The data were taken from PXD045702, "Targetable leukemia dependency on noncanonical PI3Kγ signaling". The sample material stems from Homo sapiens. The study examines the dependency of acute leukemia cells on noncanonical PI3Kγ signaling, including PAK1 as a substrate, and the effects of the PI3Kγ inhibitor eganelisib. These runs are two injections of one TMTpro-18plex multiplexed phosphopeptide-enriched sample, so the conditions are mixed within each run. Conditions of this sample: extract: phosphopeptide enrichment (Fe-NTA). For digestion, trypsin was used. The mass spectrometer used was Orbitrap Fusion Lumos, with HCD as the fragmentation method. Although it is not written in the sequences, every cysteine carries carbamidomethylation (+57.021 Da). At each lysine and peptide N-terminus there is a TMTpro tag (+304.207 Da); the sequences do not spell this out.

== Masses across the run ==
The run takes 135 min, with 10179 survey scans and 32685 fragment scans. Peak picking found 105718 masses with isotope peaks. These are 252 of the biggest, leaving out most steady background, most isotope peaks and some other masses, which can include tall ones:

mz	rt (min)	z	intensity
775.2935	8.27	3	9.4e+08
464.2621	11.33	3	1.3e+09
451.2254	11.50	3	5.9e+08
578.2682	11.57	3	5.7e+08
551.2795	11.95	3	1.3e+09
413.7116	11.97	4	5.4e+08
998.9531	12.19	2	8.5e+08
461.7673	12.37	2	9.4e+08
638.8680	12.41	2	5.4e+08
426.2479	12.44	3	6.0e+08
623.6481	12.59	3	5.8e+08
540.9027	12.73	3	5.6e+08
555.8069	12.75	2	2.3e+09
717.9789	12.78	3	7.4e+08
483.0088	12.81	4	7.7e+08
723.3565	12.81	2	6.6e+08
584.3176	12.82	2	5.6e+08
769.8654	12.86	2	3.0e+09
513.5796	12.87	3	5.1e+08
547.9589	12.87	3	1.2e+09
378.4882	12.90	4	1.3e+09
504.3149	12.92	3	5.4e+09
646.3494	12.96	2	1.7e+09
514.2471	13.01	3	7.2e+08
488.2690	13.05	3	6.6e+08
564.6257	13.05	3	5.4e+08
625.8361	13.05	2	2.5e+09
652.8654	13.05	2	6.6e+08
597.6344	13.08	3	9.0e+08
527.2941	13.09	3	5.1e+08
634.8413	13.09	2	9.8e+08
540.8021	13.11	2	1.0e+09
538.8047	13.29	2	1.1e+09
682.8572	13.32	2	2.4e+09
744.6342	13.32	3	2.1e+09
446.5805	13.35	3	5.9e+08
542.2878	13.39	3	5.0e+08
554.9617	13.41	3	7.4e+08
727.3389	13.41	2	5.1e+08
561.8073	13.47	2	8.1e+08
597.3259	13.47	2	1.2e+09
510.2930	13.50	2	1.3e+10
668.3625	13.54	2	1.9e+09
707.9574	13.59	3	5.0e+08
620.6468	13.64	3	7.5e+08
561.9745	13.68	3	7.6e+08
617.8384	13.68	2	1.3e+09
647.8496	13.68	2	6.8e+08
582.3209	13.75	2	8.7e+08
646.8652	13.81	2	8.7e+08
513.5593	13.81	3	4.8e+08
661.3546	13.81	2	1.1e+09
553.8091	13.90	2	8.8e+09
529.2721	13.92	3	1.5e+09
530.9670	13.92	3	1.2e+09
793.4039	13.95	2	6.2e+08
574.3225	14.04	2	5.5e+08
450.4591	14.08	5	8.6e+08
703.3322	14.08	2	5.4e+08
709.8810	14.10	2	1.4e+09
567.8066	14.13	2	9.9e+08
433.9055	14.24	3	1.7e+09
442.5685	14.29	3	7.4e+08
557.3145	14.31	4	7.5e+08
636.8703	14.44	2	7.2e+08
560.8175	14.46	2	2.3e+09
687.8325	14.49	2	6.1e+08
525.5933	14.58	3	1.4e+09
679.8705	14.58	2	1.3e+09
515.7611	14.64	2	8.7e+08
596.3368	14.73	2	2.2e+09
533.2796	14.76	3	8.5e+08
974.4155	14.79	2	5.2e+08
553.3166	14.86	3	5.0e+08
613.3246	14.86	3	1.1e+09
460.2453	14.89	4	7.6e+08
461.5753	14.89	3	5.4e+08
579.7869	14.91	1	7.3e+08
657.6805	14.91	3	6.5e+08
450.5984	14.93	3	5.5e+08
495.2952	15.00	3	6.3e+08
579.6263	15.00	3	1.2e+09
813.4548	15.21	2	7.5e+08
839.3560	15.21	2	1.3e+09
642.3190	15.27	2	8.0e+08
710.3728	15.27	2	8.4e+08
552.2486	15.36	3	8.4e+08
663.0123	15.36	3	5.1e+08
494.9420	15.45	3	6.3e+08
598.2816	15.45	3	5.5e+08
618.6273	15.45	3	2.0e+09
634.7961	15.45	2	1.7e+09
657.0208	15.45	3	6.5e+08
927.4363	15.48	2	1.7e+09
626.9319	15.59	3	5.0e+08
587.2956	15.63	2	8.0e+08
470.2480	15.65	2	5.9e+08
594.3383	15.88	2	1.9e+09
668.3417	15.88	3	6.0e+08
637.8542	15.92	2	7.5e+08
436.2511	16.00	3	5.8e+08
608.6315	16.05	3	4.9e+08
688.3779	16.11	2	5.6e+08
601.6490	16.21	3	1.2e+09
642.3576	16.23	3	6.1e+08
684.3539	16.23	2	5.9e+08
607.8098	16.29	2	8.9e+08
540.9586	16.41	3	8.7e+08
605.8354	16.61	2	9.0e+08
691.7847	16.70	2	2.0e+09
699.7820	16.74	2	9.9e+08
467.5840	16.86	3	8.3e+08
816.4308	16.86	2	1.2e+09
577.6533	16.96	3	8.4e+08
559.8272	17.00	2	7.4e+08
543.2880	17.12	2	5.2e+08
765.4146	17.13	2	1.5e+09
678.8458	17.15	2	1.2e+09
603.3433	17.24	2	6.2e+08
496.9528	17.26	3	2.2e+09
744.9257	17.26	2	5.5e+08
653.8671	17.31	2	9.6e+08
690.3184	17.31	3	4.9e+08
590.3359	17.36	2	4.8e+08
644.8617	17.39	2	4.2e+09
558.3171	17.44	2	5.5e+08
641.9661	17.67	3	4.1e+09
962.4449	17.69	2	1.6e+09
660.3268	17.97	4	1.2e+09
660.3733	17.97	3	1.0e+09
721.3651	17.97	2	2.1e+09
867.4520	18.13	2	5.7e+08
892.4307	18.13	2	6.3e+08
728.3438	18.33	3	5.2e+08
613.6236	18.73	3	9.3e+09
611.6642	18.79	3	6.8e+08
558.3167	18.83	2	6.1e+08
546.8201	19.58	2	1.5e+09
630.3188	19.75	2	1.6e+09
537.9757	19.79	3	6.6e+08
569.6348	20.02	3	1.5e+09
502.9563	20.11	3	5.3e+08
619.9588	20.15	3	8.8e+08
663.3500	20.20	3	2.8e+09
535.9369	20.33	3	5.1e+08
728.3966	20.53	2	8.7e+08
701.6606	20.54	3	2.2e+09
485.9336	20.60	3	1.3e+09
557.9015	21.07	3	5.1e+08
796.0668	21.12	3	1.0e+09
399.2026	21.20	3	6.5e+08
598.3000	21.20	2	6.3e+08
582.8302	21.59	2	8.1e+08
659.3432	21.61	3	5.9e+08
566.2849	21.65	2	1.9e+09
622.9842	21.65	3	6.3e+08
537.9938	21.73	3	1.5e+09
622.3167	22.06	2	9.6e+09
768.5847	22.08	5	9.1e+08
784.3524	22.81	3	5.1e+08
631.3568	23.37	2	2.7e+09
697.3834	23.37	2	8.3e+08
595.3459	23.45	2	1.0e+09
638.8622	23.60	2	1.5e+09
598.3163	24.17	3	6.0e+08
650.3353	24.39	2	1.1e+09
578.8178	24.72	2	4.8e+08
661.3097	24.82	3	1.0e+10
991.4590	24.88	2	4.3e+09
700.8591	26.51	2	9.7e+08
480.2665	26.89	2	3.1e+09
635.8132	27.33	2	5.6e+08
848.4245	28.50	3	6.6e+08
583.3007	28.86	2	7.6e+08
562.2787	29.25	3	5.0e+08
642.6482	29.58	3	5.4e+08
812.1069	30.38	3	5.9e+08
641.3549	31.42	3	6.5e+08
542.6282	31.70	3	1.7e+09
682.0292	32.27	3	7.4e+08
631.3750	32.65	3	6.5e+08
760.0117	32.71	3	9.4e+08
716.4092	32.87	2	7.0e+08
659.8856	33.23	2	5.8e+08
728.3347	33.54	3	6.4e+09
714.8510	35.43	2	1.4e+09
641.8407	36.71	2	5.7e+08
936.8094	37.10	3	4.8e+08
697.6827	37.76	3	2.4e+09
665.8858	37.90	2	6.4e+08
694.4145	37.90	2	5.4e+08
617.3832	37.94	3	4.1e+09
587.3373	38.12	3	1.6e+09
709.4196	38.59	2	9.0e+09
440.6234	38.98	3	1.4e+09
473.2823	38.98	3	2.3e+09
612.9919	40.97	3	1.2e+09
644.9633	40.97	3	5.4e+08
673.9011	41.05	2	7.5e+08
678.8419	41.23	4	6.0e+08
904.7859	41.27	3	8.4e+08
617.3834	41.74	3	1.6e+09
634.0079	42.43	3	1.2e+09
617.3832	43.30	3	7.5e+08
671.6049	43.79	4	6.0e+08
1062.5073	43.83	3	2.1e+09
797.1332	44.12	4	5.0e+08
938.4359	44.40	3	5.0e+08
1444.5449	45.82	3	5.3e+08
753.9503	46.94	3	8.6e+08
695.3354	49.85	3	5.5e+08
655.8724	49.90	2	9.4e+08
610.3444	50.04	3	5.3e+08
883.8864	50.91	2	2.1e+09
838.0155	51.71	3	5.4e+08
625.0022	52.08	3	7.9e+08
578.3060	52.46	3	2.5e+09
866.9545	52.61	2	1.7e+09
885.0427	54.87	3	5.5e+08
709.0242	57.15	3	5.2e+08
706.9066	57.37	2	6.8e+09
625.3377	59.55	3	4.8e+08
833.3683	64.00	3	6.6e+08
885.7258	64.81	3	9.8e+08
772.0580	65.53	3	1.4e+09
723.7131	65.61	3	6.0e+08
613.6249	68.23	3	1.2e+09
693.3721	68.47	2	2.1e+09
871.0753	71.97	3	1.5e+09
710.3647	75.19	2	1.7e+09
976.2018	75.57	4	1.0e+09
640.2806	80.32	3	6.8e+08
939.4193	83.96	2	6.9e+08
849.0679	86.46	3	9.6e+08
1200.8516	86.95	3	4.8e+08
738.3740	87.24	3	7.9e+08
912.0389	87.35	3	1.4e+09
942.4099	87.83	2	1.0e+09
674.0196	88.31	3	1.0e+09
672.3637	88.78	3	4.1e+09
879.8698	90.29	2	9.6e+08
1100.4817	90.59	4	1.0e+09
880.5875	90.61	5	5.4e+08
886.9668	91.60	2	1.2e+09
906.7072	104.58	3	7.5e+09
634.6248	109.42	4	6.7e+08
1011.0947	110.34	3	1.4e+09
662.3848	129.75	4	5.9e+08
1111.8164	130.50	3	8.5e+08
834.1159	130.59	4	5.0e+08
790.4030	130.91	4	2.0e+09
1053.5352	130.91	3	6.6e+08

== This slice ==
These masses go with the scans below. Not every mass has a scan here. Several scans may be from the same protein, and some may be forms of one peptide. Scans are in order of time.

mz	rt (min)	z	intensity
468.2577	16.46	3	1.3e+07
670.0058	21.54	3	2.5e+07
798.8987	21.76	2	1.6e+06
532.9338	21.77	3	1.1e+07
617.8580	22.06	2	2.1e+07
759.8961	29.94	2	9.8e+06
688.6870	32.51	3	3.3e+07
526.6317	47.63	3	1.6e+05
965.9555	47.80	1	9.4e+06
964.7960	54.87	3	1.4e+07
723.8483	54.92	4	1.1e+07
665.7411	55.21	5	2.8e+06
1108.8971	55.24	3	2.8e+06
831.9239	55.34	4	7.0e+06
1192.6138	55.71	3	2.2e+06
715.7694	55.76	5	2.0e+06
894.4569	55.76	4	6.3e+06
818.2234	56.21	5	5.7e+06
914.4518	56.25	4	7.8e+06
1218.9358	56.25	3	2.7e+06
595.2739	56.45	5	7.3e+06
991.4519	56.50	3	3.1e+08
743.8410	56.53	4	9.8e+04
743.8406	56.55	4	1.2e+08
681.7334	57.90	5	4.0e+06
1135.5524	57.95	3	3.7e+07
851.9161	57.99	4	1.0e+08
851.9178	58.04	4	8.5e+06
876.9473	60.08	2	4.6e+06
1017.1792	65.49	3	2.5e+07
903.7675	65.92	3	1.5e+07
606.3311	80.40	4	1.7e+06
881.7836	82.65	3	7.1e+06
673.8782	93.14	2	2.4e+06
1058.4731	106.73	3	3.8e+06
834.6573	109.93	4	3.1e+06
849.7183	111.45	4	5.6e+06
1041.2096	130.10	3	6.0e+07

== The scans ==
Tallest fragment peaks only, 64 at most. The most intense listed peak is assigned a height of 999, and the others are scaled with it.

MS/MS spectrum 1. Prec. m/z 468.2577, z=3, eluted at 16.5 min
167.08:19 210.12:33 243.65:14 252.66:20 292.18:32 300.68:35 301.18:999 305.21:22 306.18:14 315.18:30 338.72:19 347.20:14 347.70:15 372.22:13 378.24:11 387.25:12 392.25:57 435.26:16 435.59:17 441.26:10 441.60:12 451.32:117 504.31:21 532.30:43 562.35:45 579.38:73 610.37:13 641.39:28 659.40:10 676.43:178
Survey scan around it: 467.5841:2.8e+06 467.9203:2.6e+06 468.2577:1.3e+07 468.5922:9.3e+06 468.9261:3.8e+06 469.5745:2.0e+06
Candidate: SAS(+79.97)PPQK
Probability correct: 0.99
Source protein: RNA polymerase II elongation factor ELL (ELL, P55199)
Fragment annotation: {"305.21": "whole tag", "338.72": "y3++", "387.25": "y4++", "392.25": "b1", "451.32": "y1", "532.30": "b3-H3PO4", "562.35": "y2-NH3", "579.38": "y2", "659.40": "y3-NH3", "676.43": "y3"}

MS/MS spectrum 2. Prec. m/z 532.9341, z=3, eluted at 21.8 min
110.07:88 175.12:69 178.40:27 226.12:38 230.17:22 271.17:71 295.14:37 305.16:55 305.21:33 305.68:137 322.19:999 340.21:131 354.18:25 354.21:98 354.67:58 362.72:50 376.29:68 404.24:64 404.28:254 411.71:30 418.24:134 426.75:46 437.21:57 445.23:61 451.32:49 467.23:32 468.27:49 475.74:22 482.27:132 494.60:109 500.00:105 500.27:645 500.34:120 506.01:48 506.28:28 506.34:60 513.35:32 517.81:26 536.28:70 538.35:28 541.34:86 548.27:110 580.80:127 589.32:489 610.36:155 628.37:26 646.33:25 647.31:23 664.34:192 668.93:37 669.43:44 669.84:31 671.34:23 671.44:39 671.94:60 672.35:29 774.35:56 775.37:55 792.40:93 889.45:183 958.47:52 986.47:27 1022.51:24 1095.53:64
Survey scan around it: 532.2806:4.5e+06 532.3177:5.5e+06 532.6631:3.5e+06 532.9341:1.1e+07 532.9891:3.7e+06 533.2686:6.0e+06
Candidate: VHS(+79.97)PQQVDFR
Probability correct: 0.99
Source protein: Myosin light chain kinase, smooth muscle (MYLK, Q15746)
Fragment annotation: {"110.07": "H immonium", "175.12": "y1", "226.12": "int PQ", "271.17": "b2++", "305.16": "y2-NH3", "305.21": "whole tag", "305.68": "b3-H3PO4++", "322.19": "y2", "354.18": "int PQQ", "354.21": "b4-H3PO4++", "354.67": "b3++", "376.29": "a1", "404.28": "b1", "418.24": "b5-H3PO4++", "437.21": "y3", "445.23": "y7++", "467.23": "b5++", "482.27": "b6-H3PO4++", "500.27": "parent-H3PO4+++", "513.35": "a2", "536.28": "y4", "541.34": "b2", "548.27": "y9-H3PO4++", "589.32": "b8-H3PO4++", "610.36": "b3-H3PO4", "646.33": "y5-H2O", "647.31": "y5-NH3", "664.34": "y5", "775.37": "y6-NH3", "792.40": "y6", "889.45": "y7", "958.47": "y8-H3PO4", "1095.53": "y9-H3PO4"}

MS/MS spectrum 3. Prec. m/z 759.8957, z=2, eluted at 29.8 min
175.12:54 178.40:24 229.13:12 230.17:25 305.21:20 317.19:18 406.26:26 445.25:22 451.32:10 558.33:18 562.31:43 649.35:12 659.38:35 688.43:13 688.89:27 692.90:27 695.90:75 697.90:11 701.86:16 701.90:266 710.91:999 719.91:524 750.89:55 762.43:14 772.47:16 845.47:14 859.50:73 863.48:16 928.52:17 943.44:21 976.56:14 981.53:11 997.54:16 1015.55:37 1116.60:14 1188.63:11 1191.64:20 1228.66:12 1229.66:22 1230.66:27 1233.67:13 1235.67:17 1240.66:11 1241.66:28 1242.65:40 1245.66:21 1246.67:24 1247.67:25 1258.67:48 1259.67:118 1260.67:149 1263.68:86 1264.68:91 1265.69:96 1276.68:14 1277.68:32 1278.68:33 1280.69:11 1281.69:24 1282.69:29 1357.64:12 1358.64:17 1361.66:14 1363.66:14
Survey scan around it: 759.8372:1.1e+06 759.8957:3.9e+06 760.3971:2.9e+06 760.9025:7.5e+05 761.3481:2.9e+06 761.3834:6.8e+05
Candidate: TSS(+79.97)SITLQAAR
Probability correct: 0.80
Could also be: TS(+79.97)SSITLQAAR 0.20
Source protein: Myosin light chain kinase, smooth muscle (MYLK, Q15746)
Fragment annotation, assuming the first: {"175.12": "y1", "229.13": "y2-NH3", "305.21": "whole tag", "317.19": "y3", "406.26": "b1", "445.25": "y4", "558.33": "y5", "562.31": "b3-H3PO4", "649.35": "b4-H3PO4", "659.38": "y6", "710.91": "parent-H3PO4++", "750.89": "parent-H2O++", "762.43": "b5-H3PO4", "772.47": "y7", "859.50": "y8", "863.48": "b6-H3PO4", "928.52": "y9-H3PO4", "943.44": "b6-H2O", "976.56": "b7-H3PO4", "1015.55": "y10-H3PO4"}

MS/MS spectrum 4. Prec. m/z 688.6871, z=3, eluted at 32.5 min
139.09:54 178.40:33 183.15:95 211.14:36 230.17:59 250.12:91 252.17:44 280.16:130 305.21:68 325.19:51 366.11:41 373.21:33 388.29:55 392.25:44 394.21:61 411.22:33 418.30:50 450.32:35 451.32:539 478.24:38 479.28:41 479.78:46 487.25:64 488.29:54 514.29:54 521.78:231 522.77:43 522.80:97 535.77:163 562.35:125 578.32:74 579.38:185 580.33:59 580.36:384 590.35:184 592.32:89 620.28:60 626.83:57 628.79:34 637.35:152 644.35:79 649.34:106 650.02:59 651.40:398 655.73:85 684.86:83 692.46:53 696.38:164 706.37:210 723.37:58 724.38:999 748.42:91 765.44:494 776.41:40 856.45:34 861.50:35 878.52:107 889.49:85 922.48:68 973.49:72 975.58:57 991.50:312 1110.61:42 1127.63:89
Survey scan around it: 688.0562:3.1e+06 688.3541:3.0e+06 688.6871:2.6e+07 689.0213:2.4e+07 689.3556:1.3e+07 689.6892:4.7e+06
Candidate: SSTGSPTS(+79.97)PLNAEK
Probability correct: 0.99
Source protein: Myosin light chain kinase, smooth muscle (MYLK, Q15746)
Fragment annotation: {"183.15": "int PL-CO", "211.14": "int PL", "305.21": "whole tag", "325.19": "int PLN", "366.11": "int PTS(+79.97)", "392.25": "b1", "451.32": "y1", "479.28": "b2", "479.78": "y6-NH3++", "488.29": "y6++", "522.80": "y7-H3PO4++", "562.35": "y2-H2O", "580.33": "b3", "580.36": "y2", "637.35": "b4", "651.40": "y3", "696.38": "a5", "706.37": "b5-H2O", "724.38": "b5", "748.42": "y4-NH3", "765.44": "y4", "861.50": "y5-NH3", "878.52": "y5", "922.48": "b7", "975.58": "y6", "991.50": "b8-H3PO4"}

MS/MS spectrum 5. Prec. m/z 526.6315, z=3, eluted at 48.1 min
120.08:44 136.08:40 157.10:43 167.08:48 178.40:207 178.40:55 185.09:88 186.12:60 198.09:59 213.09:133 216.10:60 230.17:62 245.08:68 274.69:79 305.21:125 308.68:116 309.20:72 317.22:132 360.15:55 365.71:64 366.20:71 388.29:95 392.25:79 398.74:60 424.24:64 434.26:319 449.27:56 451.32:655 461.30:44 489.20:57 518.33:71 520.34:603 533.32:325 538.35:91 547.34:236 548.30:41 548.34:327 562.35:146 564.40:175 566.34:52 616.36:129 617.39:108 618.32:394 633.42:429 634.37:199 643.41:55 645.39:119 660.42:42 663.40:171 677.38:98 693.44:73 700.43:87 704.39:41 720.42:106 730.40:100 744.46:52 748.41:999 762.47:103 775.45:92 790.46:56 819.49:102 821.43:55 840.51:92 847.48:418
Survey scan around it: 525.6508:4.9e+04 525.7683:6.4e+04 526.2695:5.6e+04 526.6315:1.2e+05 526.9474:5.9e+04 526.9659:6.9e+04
Candidate: EVTNVIS(+79.97)K
Probability correct: 0.99
Source protein: Myosin light chain kinase, smooth muscle (MYLK, Q15746)
Fragment annotation: {"198.09": "int TN-H2O", "216.10": "int TN", "305.21": "whole tag", "317.22": "y3-H3PO4++", "366.20": "y3++", "434.26": "b1", "451.32": "y1", "520.34": "y2-H3PO4", "533.32": "b2", "616.36": "b3-H2O", "618.32": "y2", "633.42": "y3-H3PO4", "634.37": "b3", "720.42": "a4", "730.40": "b4-H2O", "748.41": "b4", "819.49": "a5", "847.48": "b5"}

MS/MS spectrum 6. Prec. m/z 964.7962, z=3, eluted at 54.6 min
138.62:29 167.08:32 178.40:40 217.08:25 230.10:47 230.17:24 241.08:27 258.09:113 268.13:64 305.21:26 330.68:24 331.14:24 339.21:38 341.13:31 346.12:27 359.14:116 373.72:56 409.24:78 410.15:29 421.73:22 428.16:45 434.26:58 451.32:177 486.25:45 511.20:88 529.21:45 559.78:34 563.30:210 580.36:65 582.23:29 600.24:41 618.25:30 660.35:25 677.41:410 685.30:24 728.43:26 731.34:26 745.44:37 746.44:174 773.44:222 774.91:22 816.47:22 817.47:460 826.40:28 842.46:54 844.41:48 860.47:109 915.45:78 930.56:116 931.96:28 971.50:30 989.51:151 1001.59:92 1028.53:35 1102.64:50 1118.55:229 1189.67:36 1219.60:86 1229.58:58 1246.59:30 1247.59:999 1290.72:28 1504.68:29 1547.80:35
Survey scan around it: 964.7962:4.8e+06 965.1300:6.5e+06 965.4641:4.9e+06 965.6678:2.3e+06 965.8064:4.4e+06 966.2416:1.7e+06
Candidate: EEPLSEEEPCTSTAIAS(+79.97)PEK
Probability correct: 0.99
Source protein: Nucleolar protein 58 (NOP58, Q9Y2X3)
Fragment annotation: {"217.08": "int SE", "230.10": "int PC-CO", "258.09": "int PC", "305.21": "whole tag", "339.21": "y3++", "341.13": "int PCT-H2O", "346.12": "int SEE", "359.14": "int PCT", "373.72": "y4-H3PO4++", "409.24": "y5-H3PO4++", "434.26": "b1", "451.32": "y1", "563.30": "b2", "580.36": "y2", "618.25": "int PCTSTA", "660.35": "b3", "677.41": "y3", "685.30": "int PLSEEE", "745.44": "a4", "746.44": "y4-H3PO4", "773.44": "b4", "817.47": "y5-H3PO4", "826.40": "y4-H2O", "842.46": "b5-H2O", "844.41": "y4", "860.47": "b5", "915.45": "y5", "930.56": "y6-H3PO4", "971.50": "b6-H2O", "989.51": "b6", "1001.59": "y7-H3PO4", "1028.53": "y6", "1102.64": "y8-H3PO4", "1118.55": "b7", "1189.67": "y9-H3PO4", "1219.60": "a8", "1229.58": "b8-H2O", "1247.59": "b8", "1290.72": "y10-H3PO4", "1504.68": "b10", "1547.80": "y12-H3PO4"}

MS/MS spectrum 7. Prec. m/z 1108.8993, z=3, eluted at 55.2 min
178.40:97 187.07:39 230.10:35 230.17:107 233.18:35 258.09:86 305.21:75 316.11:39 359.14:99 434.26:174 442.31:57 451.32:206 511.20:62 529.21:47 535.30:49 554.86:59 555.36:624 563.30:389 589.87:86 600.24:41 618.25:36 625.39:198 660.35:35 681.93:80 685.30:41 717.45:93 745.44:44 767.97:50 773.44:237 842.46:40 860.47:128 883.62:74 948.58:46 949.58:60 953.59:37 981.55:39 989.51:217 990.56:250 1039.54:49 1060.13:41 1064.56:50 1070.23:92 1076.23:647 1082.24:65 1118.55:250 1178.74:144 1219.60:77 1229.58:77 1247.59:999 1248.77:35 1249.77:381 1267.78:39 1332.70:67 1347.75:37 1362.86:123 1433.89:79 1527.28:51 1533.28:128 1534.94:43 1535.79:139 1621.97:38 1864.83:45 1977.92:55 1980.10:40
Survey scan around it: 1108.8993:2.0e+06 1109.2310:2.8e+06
Compared with scan 6, this peptide measures about 432.31 Da heavier. The peaks in common include that scan's b2, b3, b4, b5, b6, b7, b8 and y1. Moved by the same mass, divided by the ion's charge: that scan's y3++ to 555.36 (y4++ here), y5 to 1347.75 (y6 here).
Candidate: EEPLSEEEPCTSTAIAS(+79.97)PEKK
Probability correct: 0.99
Source protein: Nucleolar protein 58 (NOP58, Q9Y2X3)
Fragment annotation: {"230.10": "int PC-CO", "258.09": "int PC", "305.21": "whole tag", "359.14": "int PCT", "434.26": "b1", "442.31": "y2++", "451.32": "y1", "535.30": "a2", "555.36": "y4++", "563.30": "b2", "589.87": "y5-H3PO4++", "618.25": "int PCTSTA", "625.39": "y6-H3PO4++", "660.35": "b3", "681.93": "y7-H3PO4++", "685.30": "int PLSEEE", "717.45": "y8-H3PO4++", "745.44": "a4", "767.97": "y9-H3PO4++", "773.44": "b4", "842.46": "b5-H2O", "860.47": "b5", "883.62": "y2", "989.51": "b6", "990.56": "y13-H3PO4++", "1039.54": "y13++", "1076.23": "parent-H3PO4+++", "1118.55": "b7", "1178.74": "y5-H3PO4", "1219.60": "a8", "1229.58": "b8-H2O", "1247.59": "b8", "1249.77": "y6-H3PO4", "1332.70": "y19-H3PO4++", "1347.75": "y6", "1362.86": "y7-H3PO4", "1433.89": "y8-H3PO4", "1534.94": "y9-H3PO4", "1621.97": "y10-H3PO4", "1864.83": "b14", "1977.92": "b15", "1980.10": "y13-H3PO4"}

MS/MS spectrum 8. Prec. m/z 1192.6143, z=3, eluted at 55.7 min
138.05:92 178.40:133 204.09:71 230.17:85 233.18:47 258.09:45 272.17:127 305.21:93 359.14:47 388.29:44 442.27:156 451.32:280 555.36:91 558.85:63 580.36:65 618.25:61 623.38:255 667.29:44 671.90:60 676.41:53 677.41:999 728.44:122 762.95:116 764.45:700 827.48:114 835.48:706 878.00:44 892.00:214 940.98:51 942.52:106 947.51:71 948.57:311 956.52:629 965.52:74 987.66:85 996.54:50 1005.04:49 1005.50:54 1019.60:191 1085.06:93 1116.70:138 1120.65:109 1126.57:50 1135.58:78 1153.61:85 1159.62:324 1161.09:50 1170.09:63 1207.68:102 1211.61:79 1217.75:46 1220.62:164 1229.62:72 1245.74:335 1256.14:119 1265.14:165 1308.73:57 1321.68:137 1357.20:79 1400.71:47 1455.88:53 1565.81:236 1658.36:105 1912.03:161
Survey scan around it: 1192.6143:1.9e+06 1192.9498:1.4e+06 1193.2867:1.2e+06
Candidate: HIKEEPLS(+79.97)EEEPCTSTAIASPEK via the M+1 peak
Probability correct: 0.99
Source protein: Nucleolar protein 58 (NOP58, Q9Y2X3)
Fragment annotation: {"258.09": "int PC", "305.21": "whole tag", "359.14": "int PCT", "442.27": "b1", "451.32": "y1", "555.36": "b2", "558.85": "b4++", "580.36": "y2", "618.25": "int PCTSTA", "623.38": "b5++", "671.90": "b6++", "677.41": "y3", "728.44": "b7++", "762.95": "b8-H3PO4++", "764.45": "y4", "827.48": "b9-H3PO4++", "835.48": "y5", "892.00": "b10-H3PO4++", "940.98": "b10++", "948.57": "y6", "956.52": "b11-H3PO4++", "987.66": "b3", "1005.04": "b12-H3PO4++", "1005.50": "b11++", "1019.60": "y7", "1085.06": "b13-H3PO4++", "1116.70": "b4", "1120.65": "y8", "1135.58": "b14-H3PO4++", "1159.62": "parent-H3PO4+++", "1207.68": "y9", "1217.75": "a5", "1229.62": "b16-H3PO4++", "1245.74": "b5", "1265.14": "b17-H3PO4++", "1308.73": "y10", "1321.68": "b18-H3PO4++", "1357.20": "b19-H3PO4++", "1400.71": "b20-H3PO4++", "1455.88": "b7", "1565.81": "y12", "1912.03": "b11-H3PO4"}

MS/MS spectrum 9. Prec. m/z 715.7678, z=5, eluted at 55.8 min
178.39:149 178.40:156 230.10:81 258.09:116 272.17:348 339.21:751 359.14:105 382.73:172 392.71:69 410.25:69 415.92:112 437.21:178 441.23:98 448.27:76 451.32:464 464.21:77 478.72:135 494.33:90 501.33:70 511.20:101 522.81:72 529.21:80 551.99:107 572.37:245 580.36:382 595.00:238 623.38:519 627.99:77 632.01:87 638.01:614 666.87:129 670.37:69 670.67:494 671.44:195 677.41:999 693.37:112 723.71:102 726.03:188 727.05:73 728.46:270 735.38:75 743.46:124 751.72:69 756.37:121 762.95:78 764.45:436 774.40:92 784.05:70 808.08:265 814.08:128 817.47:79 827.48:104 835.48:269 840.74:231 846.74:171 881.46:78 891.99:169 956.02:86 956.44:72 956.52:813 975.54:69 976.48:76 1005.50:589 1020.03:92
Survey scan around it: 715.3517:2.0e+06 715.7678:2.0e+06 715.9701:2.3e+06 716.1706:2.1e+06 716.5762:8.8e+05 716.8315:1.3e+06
Compared with scan 6, the neutral mass is about 682.44 Da heavier. Recurring here: that scan's y1, y2, y3 and y3++.
Candidate: HIKEEPLS(+79.97)EEEPCTSTAIASPEK
Probability correct: 0.99
Source protein: Nucleolar protein 58 (NOP58, Q9Y2X3)
Fragment annotation: {"230.10": "int PC-CO", "258.09": "int PC", "339.21": "y3++", "359.14": "int PCT", "382.73": "y4++", "415.92": "b5+++", "448.27": "b6+++", "451.32": "y1", "494.33": "b3++", "580.36": "y2", "623.38": "b5++", "670.67": "b11+++", "677.41": "y3", "756.37": "b13+++", "762.95": "b8-H3PO4++", "764.45": "y4", "774.40": "y12-H2O++", "817.47": "y5-H2O", "827.48": "b9-H3PO4++", "835.48": "y5", "891.99": "b10-H3PO4++", "956.52": "b11-H3PO4++", "1005.50": "b11++"}

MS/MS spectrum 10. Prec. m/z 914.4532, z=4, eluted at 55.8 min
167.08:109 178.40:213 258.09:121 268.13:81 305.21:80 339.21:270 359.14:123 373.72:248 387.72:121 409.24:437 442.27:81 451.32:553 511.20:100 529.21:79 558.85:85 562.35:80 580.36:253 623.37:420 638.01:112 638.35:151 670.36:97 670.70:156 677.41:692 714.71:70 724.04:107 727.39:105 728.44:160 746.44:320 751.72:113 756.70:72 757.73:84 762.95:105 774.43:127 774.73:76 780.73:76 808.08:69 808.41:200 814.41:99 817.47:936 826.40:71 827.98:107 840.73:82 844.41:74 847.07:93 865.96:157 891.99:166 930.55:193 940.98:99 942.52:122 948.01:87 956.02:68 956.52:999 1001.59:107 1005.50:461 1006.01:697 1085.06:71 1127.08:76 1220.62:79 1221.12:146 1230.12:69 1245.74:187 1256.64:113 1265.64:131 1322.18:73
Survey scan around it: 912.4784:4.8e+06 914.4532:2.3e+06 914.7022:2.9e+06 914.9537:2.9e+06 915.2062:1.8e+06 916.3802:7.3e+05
Compared with scan 9, this peptide measures about 79.98 Da heavier. Shared peaks include that scan's b5++, b11++, y1, y2, y3 and y3++. Shifted by that mass: scan 9's y4 to 844.41.
Candidate: HIKEEPLS(+79.97)EEEPCTSTAIAS(+79.97)PEK
Probability correct: 0.99
Source protein: Nucleolar protein 58 (NOP58, Q9Y2X3)
Fragment annotation: {"258.09": "int PC", "305.21": "whole tag", "339.21": "y3++", "359.14": "int PCT", "373.72": "y4-H3PO4++", "409.24": "y5-H3PO4++", "442.27": "b1", "451.32": "y1", "558.85": "b4++", "562.35": "y2-H2O", "580.36": "y2", "623.37": "b5++", "677.41": "y3", "728.44": "b7++", "746.44": "y4-H3PO4", "762.95": "b8-H3PO4++", "817.47": "y5-H3PO4", "826.40": "y4-H2O", "844.41": "y4", "891.99": "b10-H3PO4++", "930.55": "y6-H3PO4", "940.98": "b10++", "956.52": "b11-H3PO4++", "1001.59": "y7-H3PO4", "1005.50": "b11++", "1006.01": "b11++ iso1", "1085.06": "b13-H3PO4++", "1245.74": "b5"}

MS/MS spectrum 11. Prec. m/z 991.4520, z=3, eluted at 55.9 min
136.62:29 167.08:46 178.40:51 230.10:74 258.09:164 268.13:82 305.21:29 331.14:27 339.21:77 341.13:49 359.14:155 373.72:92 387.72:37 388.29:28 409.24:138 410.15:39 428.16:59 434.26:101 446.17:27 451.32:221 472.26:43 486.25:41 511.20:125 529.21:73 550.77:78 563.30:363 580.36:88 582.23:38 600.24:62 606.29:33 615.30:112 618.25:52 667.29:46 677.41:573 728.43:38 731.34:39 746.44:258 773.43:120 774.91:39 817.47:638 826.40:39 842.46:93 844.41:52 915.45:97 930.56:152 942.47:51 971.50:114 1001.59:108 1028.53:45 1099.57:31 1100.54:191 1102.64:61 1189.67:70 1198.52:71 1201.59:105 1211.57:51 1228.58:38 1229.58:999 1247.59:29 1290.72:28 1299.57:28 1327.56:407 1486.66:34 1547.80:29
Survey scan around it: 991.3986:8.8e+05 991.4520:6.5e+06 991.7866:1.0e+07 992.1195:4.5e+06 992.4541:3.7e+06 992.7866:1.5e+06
Relative to scan 6, this peptide measures about 79.97 Da heavier. Shared peaks include that scan's b4, y1, y2, y3, y3++, y4, y5 and y6. Moved by the same mass: scan 6's b7 to 1198.52, b8 to 1327.56.
Candidate: EEPLS(+79.97)EEEPCTSTAIAS(+79.97)PEK
Probability correct: 0.99
Source protein: Nucleolar protein 58 (NOP58, Q9Y2X3)
Fragment annotation: {"230.10": "int PC-CO", "258.09": "int PC", "305.21": "whole tag", "339.21": "y3++", "341.13": "int PCT-H2O", "359.14": "int PCT", "373.72": "y4-H3PO4++", "409.24": "y5-H3PO4++", "434.26": "b1", "446.17": "int PCTS", "451.32": "y1", "563.30": "b2", "580.36": "y2", "618.25": "int PCTSTA", "677.41": "y3", "746.44": "y4-H3PO4", "773.43": "b4", "817.47": "y5-H3PO4", "826.40": "y4-H2O", "842.46": "b5-H3PO4", "844.41": "y4", "915.45": "y5", "930.56": "y6-H3PO4", "971.50": "b6-H3PO4", "1001.59": "y7-H3PO4", "1028.53": "y6", "1099.57": "y7", "1100.54": "b7-H3PO4", "1102.64": "y8-H3PO4", "1189.67": "y9-H3PO4", "1198.52": "b7", "1229.58": "b8-H3PO4", "1290.72": "y10-H3PO4", "1299.57": "a8", "1327.56": "b8", "1486.66": "b10-H3PO4", "1547.80": "y12-H3PO4"}

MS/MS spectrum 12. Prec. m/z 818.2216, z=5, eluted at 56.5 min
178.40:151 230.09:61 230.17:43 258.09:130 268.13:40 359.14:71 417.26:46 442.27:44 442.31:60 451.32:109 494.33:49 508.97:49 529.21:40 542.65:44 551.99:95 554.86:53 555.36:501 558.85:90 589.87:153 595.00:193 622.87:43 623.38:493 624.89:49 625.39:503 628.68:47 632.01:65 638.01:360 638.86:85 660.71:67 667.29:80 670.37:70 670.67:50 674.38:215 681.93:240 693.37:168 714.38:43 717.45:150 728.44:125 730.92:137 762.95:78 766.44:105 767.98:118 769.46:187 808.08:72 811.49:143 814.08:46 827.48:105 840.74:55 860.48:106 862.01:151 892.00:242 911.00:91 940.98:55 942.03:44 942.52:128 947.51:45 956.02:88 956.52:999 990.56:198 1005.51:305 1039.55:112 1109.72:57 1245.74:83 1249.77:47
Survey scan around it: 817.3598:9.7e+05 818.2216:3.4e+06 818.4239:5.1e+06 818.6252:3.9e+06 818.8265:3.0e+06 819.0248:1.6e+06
Relative to scan 10, the neutral mass is about 432.29 Da heavier. Shared peaks include scan 10's b1, b4++, b5, b5++, b7++, b10++, b11++ and y1. Moved by the same mass: that scan's y3 to 1109.72 (y4 here).
Candidate: HIKEEPLS(+79.97)EEEPCTSTAIAS(+79.97)PEKK
Probability correct: 0.99
Source protein: Nucleolar protein 58 (NOP58, Q9Y2X3)
Fragment annotation: {"230.09": "int PC-CO", "258.09": "int PC", "359.14": "int PCT", "442.27": "b1", "442.31": "y2++", "451.32": "y1", "494.33": "b3++", "555.36": "b2", "558.85": "b4++", "589.87": "y5-H3PO4++", "623.38": "b5++", "625.39": "y6-H3PO4++", "638.86": "y5++", "670.67": "b11+++", "674.38": "y6++", "681.93": "y7-H3PO4++", "693.37": "y13+++", "717.45": "y8-H3PO4++", "728.44": "b7++", "730.92": "y7++", "762.95": "b8-H3PO4++", "766.44": "y8++", "767.98": "y9-H3PO4++", "811.49": "y10-H3PO4++", "827.48": "b9-H3PO4++", "860.48": "y10++", "862.01": "y11-H3PO4++", "892.00": "b10-H3PO4++", "911.00": "y11++", "940.98": "b10++", "942.03": "y12-H3PO4++", "956.52": "b11-H3PO4++", "990.56": "y13-H3PO4++", "1005.51": "b11++", "1039.55": "y13++", "1109.72": "y4", "1245.74": "b5", "1249.77": "y6-H3PO4"}

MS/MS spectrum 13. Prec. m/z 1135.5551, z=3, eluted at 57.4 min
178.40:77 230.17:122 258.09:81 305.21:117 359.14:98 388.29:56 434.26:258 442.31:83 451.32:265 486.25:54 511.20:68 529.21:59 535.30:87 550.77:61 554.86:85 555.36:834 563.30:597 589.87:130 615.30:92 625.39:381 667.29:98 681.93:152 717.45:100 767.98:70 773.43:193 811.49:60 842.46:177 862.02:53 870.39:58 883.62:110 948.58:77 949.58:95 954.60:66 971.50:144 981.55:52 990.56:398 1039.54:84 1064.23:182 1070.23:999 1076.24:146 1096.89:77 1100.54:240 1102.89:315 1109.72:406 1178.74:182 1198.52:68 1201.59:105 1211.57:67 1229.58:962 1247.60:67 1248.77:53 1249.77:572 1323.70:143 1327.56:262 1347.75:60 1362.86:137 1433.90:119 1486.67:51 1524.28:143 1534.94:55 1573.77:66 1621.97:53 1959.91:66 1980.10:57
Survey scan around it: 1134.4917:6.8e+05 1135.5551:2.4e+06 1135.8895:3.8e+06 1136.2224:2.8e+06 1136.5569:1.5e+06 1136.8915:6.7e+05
Against scan 7, this peptide measures about 79.97 Da heavier. Recurring here: scan 7's b2, b4, y1, y2, y2++, y4++, y6 and y13++. Moved by the same mass: scan 7's b7 to 1198.52, b8 to 1327.56.
Candidate: EEPLS(+79.97)EEEPCTSTAIAS(+79.97)PEKK
Probability correct: 0.99
Source protein: Nucleolar protein 58 (NOP58, Q9Y2X3)
Fragment annotation: {"258.09": "int PC", "305.21": "whole tag", "359.14": "int PCT", "434.26": "b1", "442.31": "y2++", "451.32": "y1", "535.30": "a2", "555.36": "y4++", "563.30": "b2", "589.87": "y5-H3PO4++", "625.39": "y6-H3PO4++", "681.93": "y7-H3PO4++", "717.45": "y8-H3PO4++", "767.98": "y9-H3PO4++", "773.43": "b4", "811.49": "y10-H3PO4++", "842.46": "b5-H3PO4", "862.02": "y11-H3PO4++", "883.62": "y2", "971.50": "b6-H3PO4", "990.56": "y13-H3PO4++", "1039.54": "y13++", "1100.54": "b7-H3PO4", "1102.89": "parent-H3PO4+++", "1109.72": "y4", "1178.74": "y5-H3PO4", "1198.52": "b7", "1229.58": "b8-H3PO4", "1249.77": "y6-H3PO4", "1327.56": "b8", "1347.75": "y6", "1362.86": "y7-H3PO4", "1433.90": "y8-H3PO4", "1486.67": "b10-H3PO4", "1534.94": "y9-H3PO4", "1621.97": "y10-H3PO4", "1959.91": "b15-H3PO4", "1980.10": "y13-H3PO4"}

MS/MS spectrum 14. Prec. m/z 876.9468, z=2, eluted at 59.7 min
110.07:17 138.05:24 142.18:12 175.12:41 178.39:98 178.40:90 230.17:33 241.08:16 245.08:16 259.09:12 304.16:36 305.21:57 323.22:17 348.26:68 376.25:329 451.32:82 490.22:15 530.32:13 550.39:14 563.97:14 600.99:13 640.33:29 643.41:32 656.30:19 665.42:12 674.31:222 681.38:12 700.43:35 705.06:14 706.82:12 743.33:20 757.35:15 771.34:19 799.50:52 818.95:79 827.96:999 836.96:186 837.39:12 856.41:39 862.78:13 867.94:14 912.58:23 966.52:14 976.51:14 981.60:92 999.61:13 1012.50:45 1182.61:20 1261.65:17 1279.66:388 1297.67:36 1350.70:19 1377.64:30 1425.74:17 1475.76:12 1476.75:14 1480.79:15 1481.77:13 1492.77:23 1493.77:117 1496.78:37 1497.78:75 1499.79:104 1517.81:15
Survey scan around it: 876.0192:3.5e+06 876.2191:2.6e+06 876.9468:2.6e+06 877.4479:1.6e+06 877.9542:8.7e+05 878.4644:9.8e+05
Candidate: APGLGVLS(+79.97)PSGEER
Probability correct: 0.95
Source protein: Myosin light chain kinase, smooth muscle (MYLK, Q15746)
Fragment annotation: {"175.12": "y1", "241.08": "int EE-H2O", "259.09": "int EE", "304.16": "y2", "305.21": "whole tag", "348.26": "a1", "376.25": "b1", "490.22": "y4", "530.32": "b3", "640.33": "y13-H3PO4++", "643.41": "b4", "656.30": "y6-H2O", "674.31": "y6", "700.43": "b5", "743.33": "y7-H3PO4", "799.50": "b6", "827.96": "parent-H3PO4++", "856.41": "y8-H3PO4", "867.94": "parent-H2O++", "912.58": "b7", "981.60": "b8-H3PO4", "1012.50": "y10-H3PO4", "1182.61": "y12-H3PO4", "1279.66": "y13-H3PO4", "1377.64": "y13", "1480.79": "b13-H3PO4"}

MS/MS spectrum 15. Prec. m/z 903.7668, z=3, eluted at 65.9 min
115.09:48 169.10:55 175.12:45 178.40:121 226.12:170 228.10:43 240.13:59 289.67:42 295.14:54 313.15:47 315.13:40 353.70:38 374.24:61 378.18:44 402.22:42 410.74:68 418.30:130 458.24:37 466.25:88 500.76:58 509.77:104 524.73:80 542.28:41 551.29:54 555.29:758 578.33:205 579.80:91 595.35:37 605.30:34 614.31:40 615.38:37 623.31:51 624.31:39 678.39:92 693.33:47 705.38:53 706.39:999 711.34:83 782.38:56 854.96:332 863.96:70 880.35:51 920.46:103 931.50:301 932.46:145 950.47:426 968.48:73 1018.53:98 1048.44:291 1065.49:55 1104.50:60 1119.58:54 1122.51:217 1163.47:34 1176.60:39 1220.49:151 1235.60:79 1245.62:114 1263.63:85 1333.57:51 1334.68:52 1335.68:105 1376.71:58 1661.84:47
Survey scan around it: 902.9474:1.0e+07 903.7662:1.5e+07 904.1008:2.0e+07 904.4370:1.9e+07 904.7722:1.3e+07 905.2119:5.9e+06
Candidate: LCQPQSTGSLLGDPAASS(+79.97)PPGER
Probability correct: 0.95
Source protein: RNA polymerase II elongation factor ELL (ELL, P55199)
Fragment annotation: {"169.10": "int PA", "175.12": "y1", "226.12": "int QP", "240.13": "int PAA", "295.14": "int PQS-H2O", "313.15": "int PQS", "418.30": "b1", "458.24": "y4", "524.73": "y10++", "555.29": "y5", "578.33": "b2", "624.31": "y6-H3PO4", "678.39": "a3", "706.39": "b3", "711.34": "y7-H3PO4", "782.38": "y8-H3PO4", "880.35": "y8", "931.50": "b5", "950.47": "y10-H3PO4", "1018.53": "b6", "1048.44": "y10", "1065.49": "y11-H3PO4", "1119.58": "b7", "1122.51": "y12-H3PO4", "1163.47": "y11", "1176.60": "b8", "1220.49": "y12", "1235.60": "y13-H3PO4", "1245.62": "b9-H2O", "1263.63": "b9", "1333.57": "y13", "1376.71": "b10", "1661.84": "b13"}

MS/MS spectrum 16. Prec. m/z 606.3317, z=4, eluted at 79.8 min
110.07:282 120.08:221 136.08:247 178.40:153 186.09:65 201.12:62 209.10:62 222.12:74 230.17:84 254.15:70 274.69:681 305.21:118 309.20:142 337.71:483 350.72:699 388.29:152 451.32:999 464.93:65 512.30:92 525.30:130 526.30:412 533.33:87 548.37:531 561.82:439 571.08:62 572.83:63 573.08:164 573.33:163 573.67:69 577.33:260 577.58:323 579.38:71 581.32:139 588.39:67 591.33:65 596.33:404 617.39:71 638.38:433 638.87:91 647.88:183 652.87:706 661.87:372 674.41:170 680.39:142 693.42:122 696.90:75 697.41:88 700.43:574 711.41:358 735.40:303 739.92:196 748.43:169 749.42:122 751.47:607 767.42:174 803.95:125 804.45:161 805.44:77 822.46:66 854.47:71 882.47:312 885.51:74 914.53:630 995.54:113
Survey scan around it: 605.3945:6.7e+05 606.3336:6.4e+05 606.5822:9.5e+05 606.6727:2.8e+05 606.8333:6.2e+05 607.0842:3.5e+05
Candidate: YGLIYHASLVGQTS(+79.97)PK
Probability correct: 0.99
Source protein: Nucleolar protein 58 (NOP58, Q9Y2X3)
Fragment annotation: {"110.07": "H immonium", "136.08": "Y immonium", "186.09": "int GQ", "201.12": "int SL", "209.10": "int HA", "274.69": "y2++", "305.21": "whole tag", "309.20": "y3-H3PO4++", "451.32": "y1", "525.30": "b2", "526.30": "b6++", "548.37": "y2", "561.82": "b7++", "596.33": "b8-H2O++", "617.39": "y3-H3PO4", "638.38": "b3", "652.87": "b9-H2O++", "661.87": "b9++", "711.41": "b10++", "739.92": "b11++", "751.47": "b4", "803.95": "b12++", "804.45": "b12++ iso1", "854.47": "b13++", "914.53": "b5"}
Probable second peptide in the scan: EFPGFLENQK/3 at m/z 606.34, with y2 579.38, b2 581.32, y3 693.42, b4 735.40, y4 822.46, b5 882.47, b6 995.54

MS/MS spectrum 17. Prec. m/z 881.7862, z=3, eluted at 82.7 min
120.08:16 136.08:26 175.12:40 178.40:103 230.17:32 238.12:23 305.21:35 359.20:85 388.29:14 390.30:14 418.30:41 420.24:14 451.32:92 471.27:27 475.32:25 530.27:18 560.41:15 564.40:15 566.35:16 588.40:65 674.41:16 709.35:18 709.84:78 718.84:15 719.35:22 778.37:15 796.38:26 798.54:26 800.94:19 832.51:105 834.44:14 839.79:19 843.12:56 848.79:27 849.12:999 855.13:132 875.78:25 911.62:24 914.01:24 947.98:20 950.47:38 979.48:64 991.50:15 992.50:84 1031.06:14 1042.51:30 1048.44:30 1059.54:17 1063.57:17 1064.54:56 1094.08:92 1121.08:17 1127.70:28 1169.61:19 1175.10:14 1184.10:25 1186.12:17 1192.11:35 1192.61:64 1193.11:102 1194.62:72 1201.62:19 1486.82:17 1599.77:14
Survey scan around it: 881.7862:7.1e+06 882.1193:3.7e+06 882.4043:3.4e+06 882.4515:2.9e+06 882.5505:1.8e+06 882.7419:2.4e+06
Candidate: LGLPLLTDCAQPSRPHGS(+79.97)PSR
Probability correct: 0.98
Source protein: RNA polymerase II elongation factor ELL (ELL, P55199)
Fragment annotation: {"175.12": "y1", "305.21": "whole tag", "359.20": "y3", "390.30": "a1", "418.30": "b1", "475.32": "b2", "530.27": "y10-H3PO4++", "560.41": "a3", "588.40": "b3", "709.84": "y13-H3PO4++", "719.35": "y7-H3PO4", "798.54": "b5", "849.12": "parent-H3PO4+++", "875.78": "parent-H2O+++", "911.62": "b6", "914.01": "b14++", "979.48": "y18-H3PO4++", "1031.06": "b16++", "1059.54": "y10-H3PO4", "1064.54": "y20-H3PO4++", "1094.08": "b18-H3PO4++", "1127.70": "b8", "1186.12": "b20-H3PO4++", "1486.82": "b11"}

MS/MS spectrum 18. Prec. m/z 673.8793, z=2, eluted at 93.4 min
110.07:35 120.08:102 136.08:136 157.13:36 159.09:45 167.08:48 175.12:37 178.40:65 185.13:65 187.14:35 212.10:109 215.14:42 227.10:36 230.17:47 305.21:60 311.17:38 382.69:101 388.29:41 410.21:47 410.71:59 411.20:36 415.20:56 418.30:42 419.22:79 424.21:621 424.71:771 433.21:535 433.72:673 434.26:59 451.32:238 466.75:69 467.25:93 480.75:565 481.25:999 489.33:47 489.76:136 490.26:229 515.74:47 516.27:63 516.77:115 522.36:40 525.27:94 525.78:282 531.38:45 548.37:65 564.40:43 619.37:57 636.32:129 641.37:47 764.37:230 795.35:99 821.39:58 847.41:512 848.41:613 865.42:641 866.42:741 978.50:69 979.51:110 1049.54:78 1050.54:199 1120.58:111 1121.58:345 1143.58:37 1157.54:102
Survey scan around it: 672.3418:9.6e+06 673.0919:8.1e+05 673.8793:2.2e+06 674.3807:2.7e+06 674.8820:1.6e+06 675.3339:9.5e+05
Candidate: none found

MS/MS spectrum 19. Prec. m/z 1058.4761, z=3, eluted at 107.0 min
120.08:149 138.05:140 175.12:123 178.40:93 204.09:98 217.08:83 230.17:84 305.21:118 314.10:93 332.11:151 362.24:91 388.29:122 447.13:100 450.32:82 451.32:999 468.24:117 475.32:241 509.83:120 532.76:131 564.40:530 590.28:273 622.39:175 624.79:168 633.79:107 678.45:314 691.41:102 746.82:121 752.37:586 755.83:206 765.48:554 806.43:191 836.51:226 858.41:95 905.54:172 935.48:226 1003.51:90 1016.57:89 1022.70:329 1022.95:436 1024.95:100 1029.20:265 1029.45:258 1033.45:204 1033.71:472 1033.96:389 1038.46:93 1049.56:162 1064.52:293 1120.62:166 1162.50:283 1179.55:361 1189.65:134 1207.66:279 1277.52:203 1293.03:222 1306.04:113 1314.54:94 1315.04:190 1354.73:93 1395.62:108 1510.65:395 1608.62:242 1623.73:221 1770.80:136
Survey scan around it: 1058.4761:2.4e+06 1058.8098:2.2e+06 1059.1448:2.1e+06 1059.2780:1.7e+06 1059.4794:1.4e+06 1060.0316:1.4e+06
Candidate: GLFS(+79.97)DEEDSEDLFSSQS(+79.97)ASNLK
Probability correct: 0.99
Source protein: WASH complex subunit 2C (WASHC2C, Q9Y4E1)
Fragment annotation: {"120.08": "F immonium", "217.08": "int SE", "305.21": "whole tag", "314.10": "int EDS-H2O", "332.11": "int EDS", "362.24": "b1", "447.13": "int DSED", "451.32": "y1", "475.32": "b2", "564.40": "y2", "622.39": "b3", "678.45": "y3", "691.41": "b4-H3PO4", "765.48": "y4", "806.43": "b5-H3PO4", "836.51": "y5", "905.54": "y6-H3PO4", "935.48": "b6-H3PO4", "1003.51": "y6", "1033.45": "b6", "1064.52": "b7-H3PO4", "1120.62": "y8-H3PO4", "1162.50": "b7", "1179.55": "b8-H3PO4", "1207.66": "y9-H3PO4", "1277.52": "b8", "1354.73": "y10-H3PO4", "1395.62": "b10-H3PO4", "1510.65": "b11-H3PO4", "1608.62": "b11", "1623.73": "b12-H3PO4", "1770.80": "b13-H3PO4"}

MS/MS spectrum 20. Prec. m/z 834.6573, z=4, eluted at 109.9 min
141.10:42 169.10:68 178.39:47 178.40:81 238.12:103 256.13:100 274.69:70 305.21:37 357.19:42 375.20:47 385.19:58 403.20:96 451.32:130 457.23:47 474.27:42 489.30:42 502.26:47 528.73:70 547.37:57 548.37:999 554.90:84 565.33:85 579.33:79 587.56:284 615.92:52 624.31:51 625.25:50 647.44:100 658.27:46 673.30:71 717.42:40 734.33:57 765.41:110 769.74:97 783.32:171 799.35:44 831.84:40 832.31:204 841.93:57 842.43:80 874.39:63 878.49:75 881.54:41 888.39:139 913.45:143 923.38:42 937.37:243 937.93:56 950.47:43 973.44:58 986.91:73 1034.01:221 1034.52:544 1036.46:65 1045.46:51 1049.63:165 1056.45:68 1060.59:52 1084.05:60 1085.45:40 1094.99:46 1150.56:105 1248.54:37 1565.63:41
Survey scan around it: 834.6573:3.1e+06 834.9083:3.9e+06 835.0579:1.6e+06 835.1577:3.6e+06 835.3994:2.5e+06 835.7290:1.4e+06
Candidate: TT(+79.97)PDQELVPASEPVWERPWSVEEIR via the M+1 peak
Probability correct: 0.50
Source protein: WASH complex subunit 2C (WASHC2C, Q9Y4E1), if the peptide is right
Fragment annotation: {"305.21": "whole tag", "489.30": "b2-H3PO4", "799.35": "b4", "841.93": "y13++", "842.43": "y13++ iso1", "1034.01": "y17++", "1034.52": "y17++ iso1", "1056.45": "b6"}

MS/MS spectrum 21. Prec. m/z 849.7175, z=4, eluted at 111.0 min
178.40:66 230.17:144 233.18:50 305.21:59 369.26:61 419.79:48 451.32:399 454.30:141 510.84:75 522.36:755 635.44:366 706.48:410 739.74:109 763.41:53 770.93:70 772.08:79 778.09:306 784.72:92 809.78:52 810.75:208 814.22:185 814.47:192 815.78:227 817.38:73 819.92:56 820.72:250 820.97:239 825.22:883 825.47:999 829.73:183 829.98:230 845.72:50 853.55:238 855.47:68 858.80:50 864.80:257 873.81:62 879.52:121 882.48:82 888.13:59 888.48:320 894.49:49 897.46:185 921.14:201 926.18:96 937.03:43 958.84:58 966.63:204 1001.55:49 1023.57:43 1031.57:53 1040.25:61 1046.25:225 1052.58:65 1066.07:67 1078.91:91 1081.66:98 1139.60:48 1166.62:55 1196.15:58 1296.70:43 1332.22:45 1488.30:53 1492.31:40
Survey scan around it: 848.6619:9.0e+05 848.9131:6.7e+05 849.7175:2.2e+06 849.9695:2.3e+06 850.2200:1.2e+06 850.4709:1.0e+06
Candidate: KTS(+79.97)LFEEDKEDDLFAIAK
Probability correct: 0.95
Source protein: WASH complex subunit 2C (WASHC2C, Q9Y4E1)
Fragment annotation: {"305.21": "whole tag", "369.26": "b1++", "419.79": "b2++", "451.32": "y1", "454.30": "b3-H3PO4++", "510.84": "b4-H3PO4++", "522.36": "y2", "635.44": "y3", "706.48": "y4", "770.93": "b8-H3PO4++", "810.75": "b12+++", "819.92": "b8++", "825.22": "parent-H3PO4++++", "825.47": "parent-H3PO4++++ iso1", "853.55": "y5", "879.52": "y10++", "897.46": "b14+++", "921.14": "b15+++", "937.03": "y11++", "958.84": "b16+++", "966.63": "y6", "1001.55": "y12++", "1066.07": "y13++", "1081.66": "y7", "1139.60": "y14++", "1166.62": "b12-H3PO4++", "1196.15": "y15++", "1296.70": "b14-H3PO4++", "1332.22": "b15-H3PO4++"}

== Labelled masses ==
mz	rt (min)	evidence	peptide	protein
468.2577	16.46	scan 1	SAS(+79.97)PPQK	ELL
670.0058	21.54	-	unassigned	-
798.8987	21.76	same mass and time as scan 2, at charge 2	VHS(+79.97)PQQVDFR	MYLK
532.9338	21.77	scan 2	VHS(+79.97)PQQVDFR	MYLK
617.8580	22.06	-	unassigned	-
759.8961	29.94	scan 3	TSS(+79.97)SITLQAAR (site uncertain)	MYLK
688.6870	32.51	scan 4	SSTGSPTS(+79.97)PLNAEK	MYLK
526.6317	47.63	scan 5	EVTNVIS(+79.97)K	MYLK
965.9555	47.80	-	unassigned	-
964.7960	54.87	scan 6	EEPLSEEEPCTSTAIAS(+79.97)PEK	NOP58
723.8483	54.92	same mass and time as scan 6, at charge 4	EEPLSEEEPCTSTAIAS(+79.97)PEK	NOP58
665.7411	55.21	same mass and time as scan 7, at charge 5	EEPLSEEEPCTSTAIAS(+79.97)PEKK	NOP58
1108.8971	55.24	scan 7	EEPLSEEEPCTSTAIAS(+79.97)PEKK	NOP58
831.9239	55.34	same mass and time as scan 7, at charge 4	EEPLSEEEPCTSTAIAS(+79.97)PEKK	NOP58
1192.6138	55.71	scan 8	HIKEEPLS(+79.97)EEEPCTSTAIASPEK via the M+1 peak	NOP58
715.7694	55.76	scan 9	HIKEEPLS(+79.97)EEEPCTSTAIASPEK	NOP58
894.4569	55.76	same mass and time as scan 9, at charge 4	HIKEEPLS(+79.97)EEEPCTSTAIASPEK	NOP58
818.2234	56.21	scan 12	HIKEEPLS(+79.97)EEEPCTSTAIAS(+79.97)PEKK	NOP58
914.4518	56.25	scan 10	HIKEEPLS(+79.97)EEEPCTSTAIAS(+79.97)PEK	NOP58
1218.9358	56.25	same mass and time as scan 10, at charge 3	HIKEEPLS(+79.97)EEEPCTSTAIAS(+79.97)PEK	NOP58
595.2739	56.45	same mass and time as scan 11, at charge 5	EEPLS(+79.97)EEEPCTSTAIAS(+79.97)PEK	NOP58
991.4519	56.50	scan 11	EEPLS(+79.97)EEEPCTSTAIAS(+79.97)PEK	NOP58
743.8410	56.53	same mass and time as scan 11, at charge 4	EEPLS(+79.97)EEEPCTSTAIAS(+79.97)PEK	NOP58
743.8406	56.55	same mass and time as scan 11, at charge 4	EEPLS(+79.97)EEEPCTSTAIAS(+79.97)PEK	NOP58
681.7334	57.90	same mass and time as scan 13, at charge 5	EEPLS(+79.97)EEEPCTSTAIAS(+79.97)PEKK	NOP58
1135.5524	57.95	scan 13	EEPLS(+79.97)EEEPCTSTAIAS(+79.97)PEKK	NOP58
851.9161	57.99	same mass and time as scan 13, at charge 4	EEPLS(+79.97)EEEPCTSTAIAS(+79.97)PEKK	NOP58
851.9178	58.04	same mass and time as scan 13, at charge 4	EEPLS(+79.97)EEEPCTSTAIAS(+79.97)PEKK	NOP58
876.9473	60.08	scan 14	APGLGVLS(+79.97)PSGEER	MYLK
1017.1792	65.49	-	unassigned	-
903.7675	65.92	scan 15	LCQPQSTGSLLGDPAASS(+79.97)PPGER	ELL
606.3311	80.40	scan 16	YGLIYHASLVGQTS(+79.97)PK	NOP58
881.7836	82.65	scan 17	LGLPLLTDCAQPSRPHGS(+79.97)PSR	ELL
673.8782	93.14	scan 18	unassigned	-
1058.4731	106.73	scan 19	GLFS(+79.97)DEEDSEDLFSSQS(+79.97)ASNLK	WASHC2C
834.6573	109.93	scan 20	TT(+79.97)PDQELVPASEPVWERPWSVEEIR via the M+1 peak (only a guess)	WASHC2C, if the peptide is right
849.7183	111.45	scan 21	KTS(+79.97)LFEEDKEDDLFAIAK	WASHC2C
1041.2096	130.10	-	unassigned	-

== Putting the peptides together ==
- Scans 1, 15 and 17: 3 peptides of RNA polymerase II elongation factor ELL (ELL, P55199). These scans cover residues 292-314, 317-323 and 425-445 of its 621 residues.
- Scans 2, 3, 4, 5 and 14: 5 peptides of Myosin light chain kinase, smooth muscle (MYLK, Q15746). These scans cover residues 274-281, 341-351, 358-371, 945-954 and 1772-1785 of its 1914 residues.
- Scans 6, 7, 8, 9, 10, 11, 12, 13 and 16: 5 peptides of Nucleolar protein 58 (NOP58, Q9Y2X3). These scans cover residues 338-353 and 495-518 of its 529 residues.
- Scans 19 and 21: 2 peptides of WASH complex subunit 2C (WASHC2C, Q9Y4E1). These scans cover residues 536-557 and 661-678 of its 1341 residues. Scan 20 may belong here too.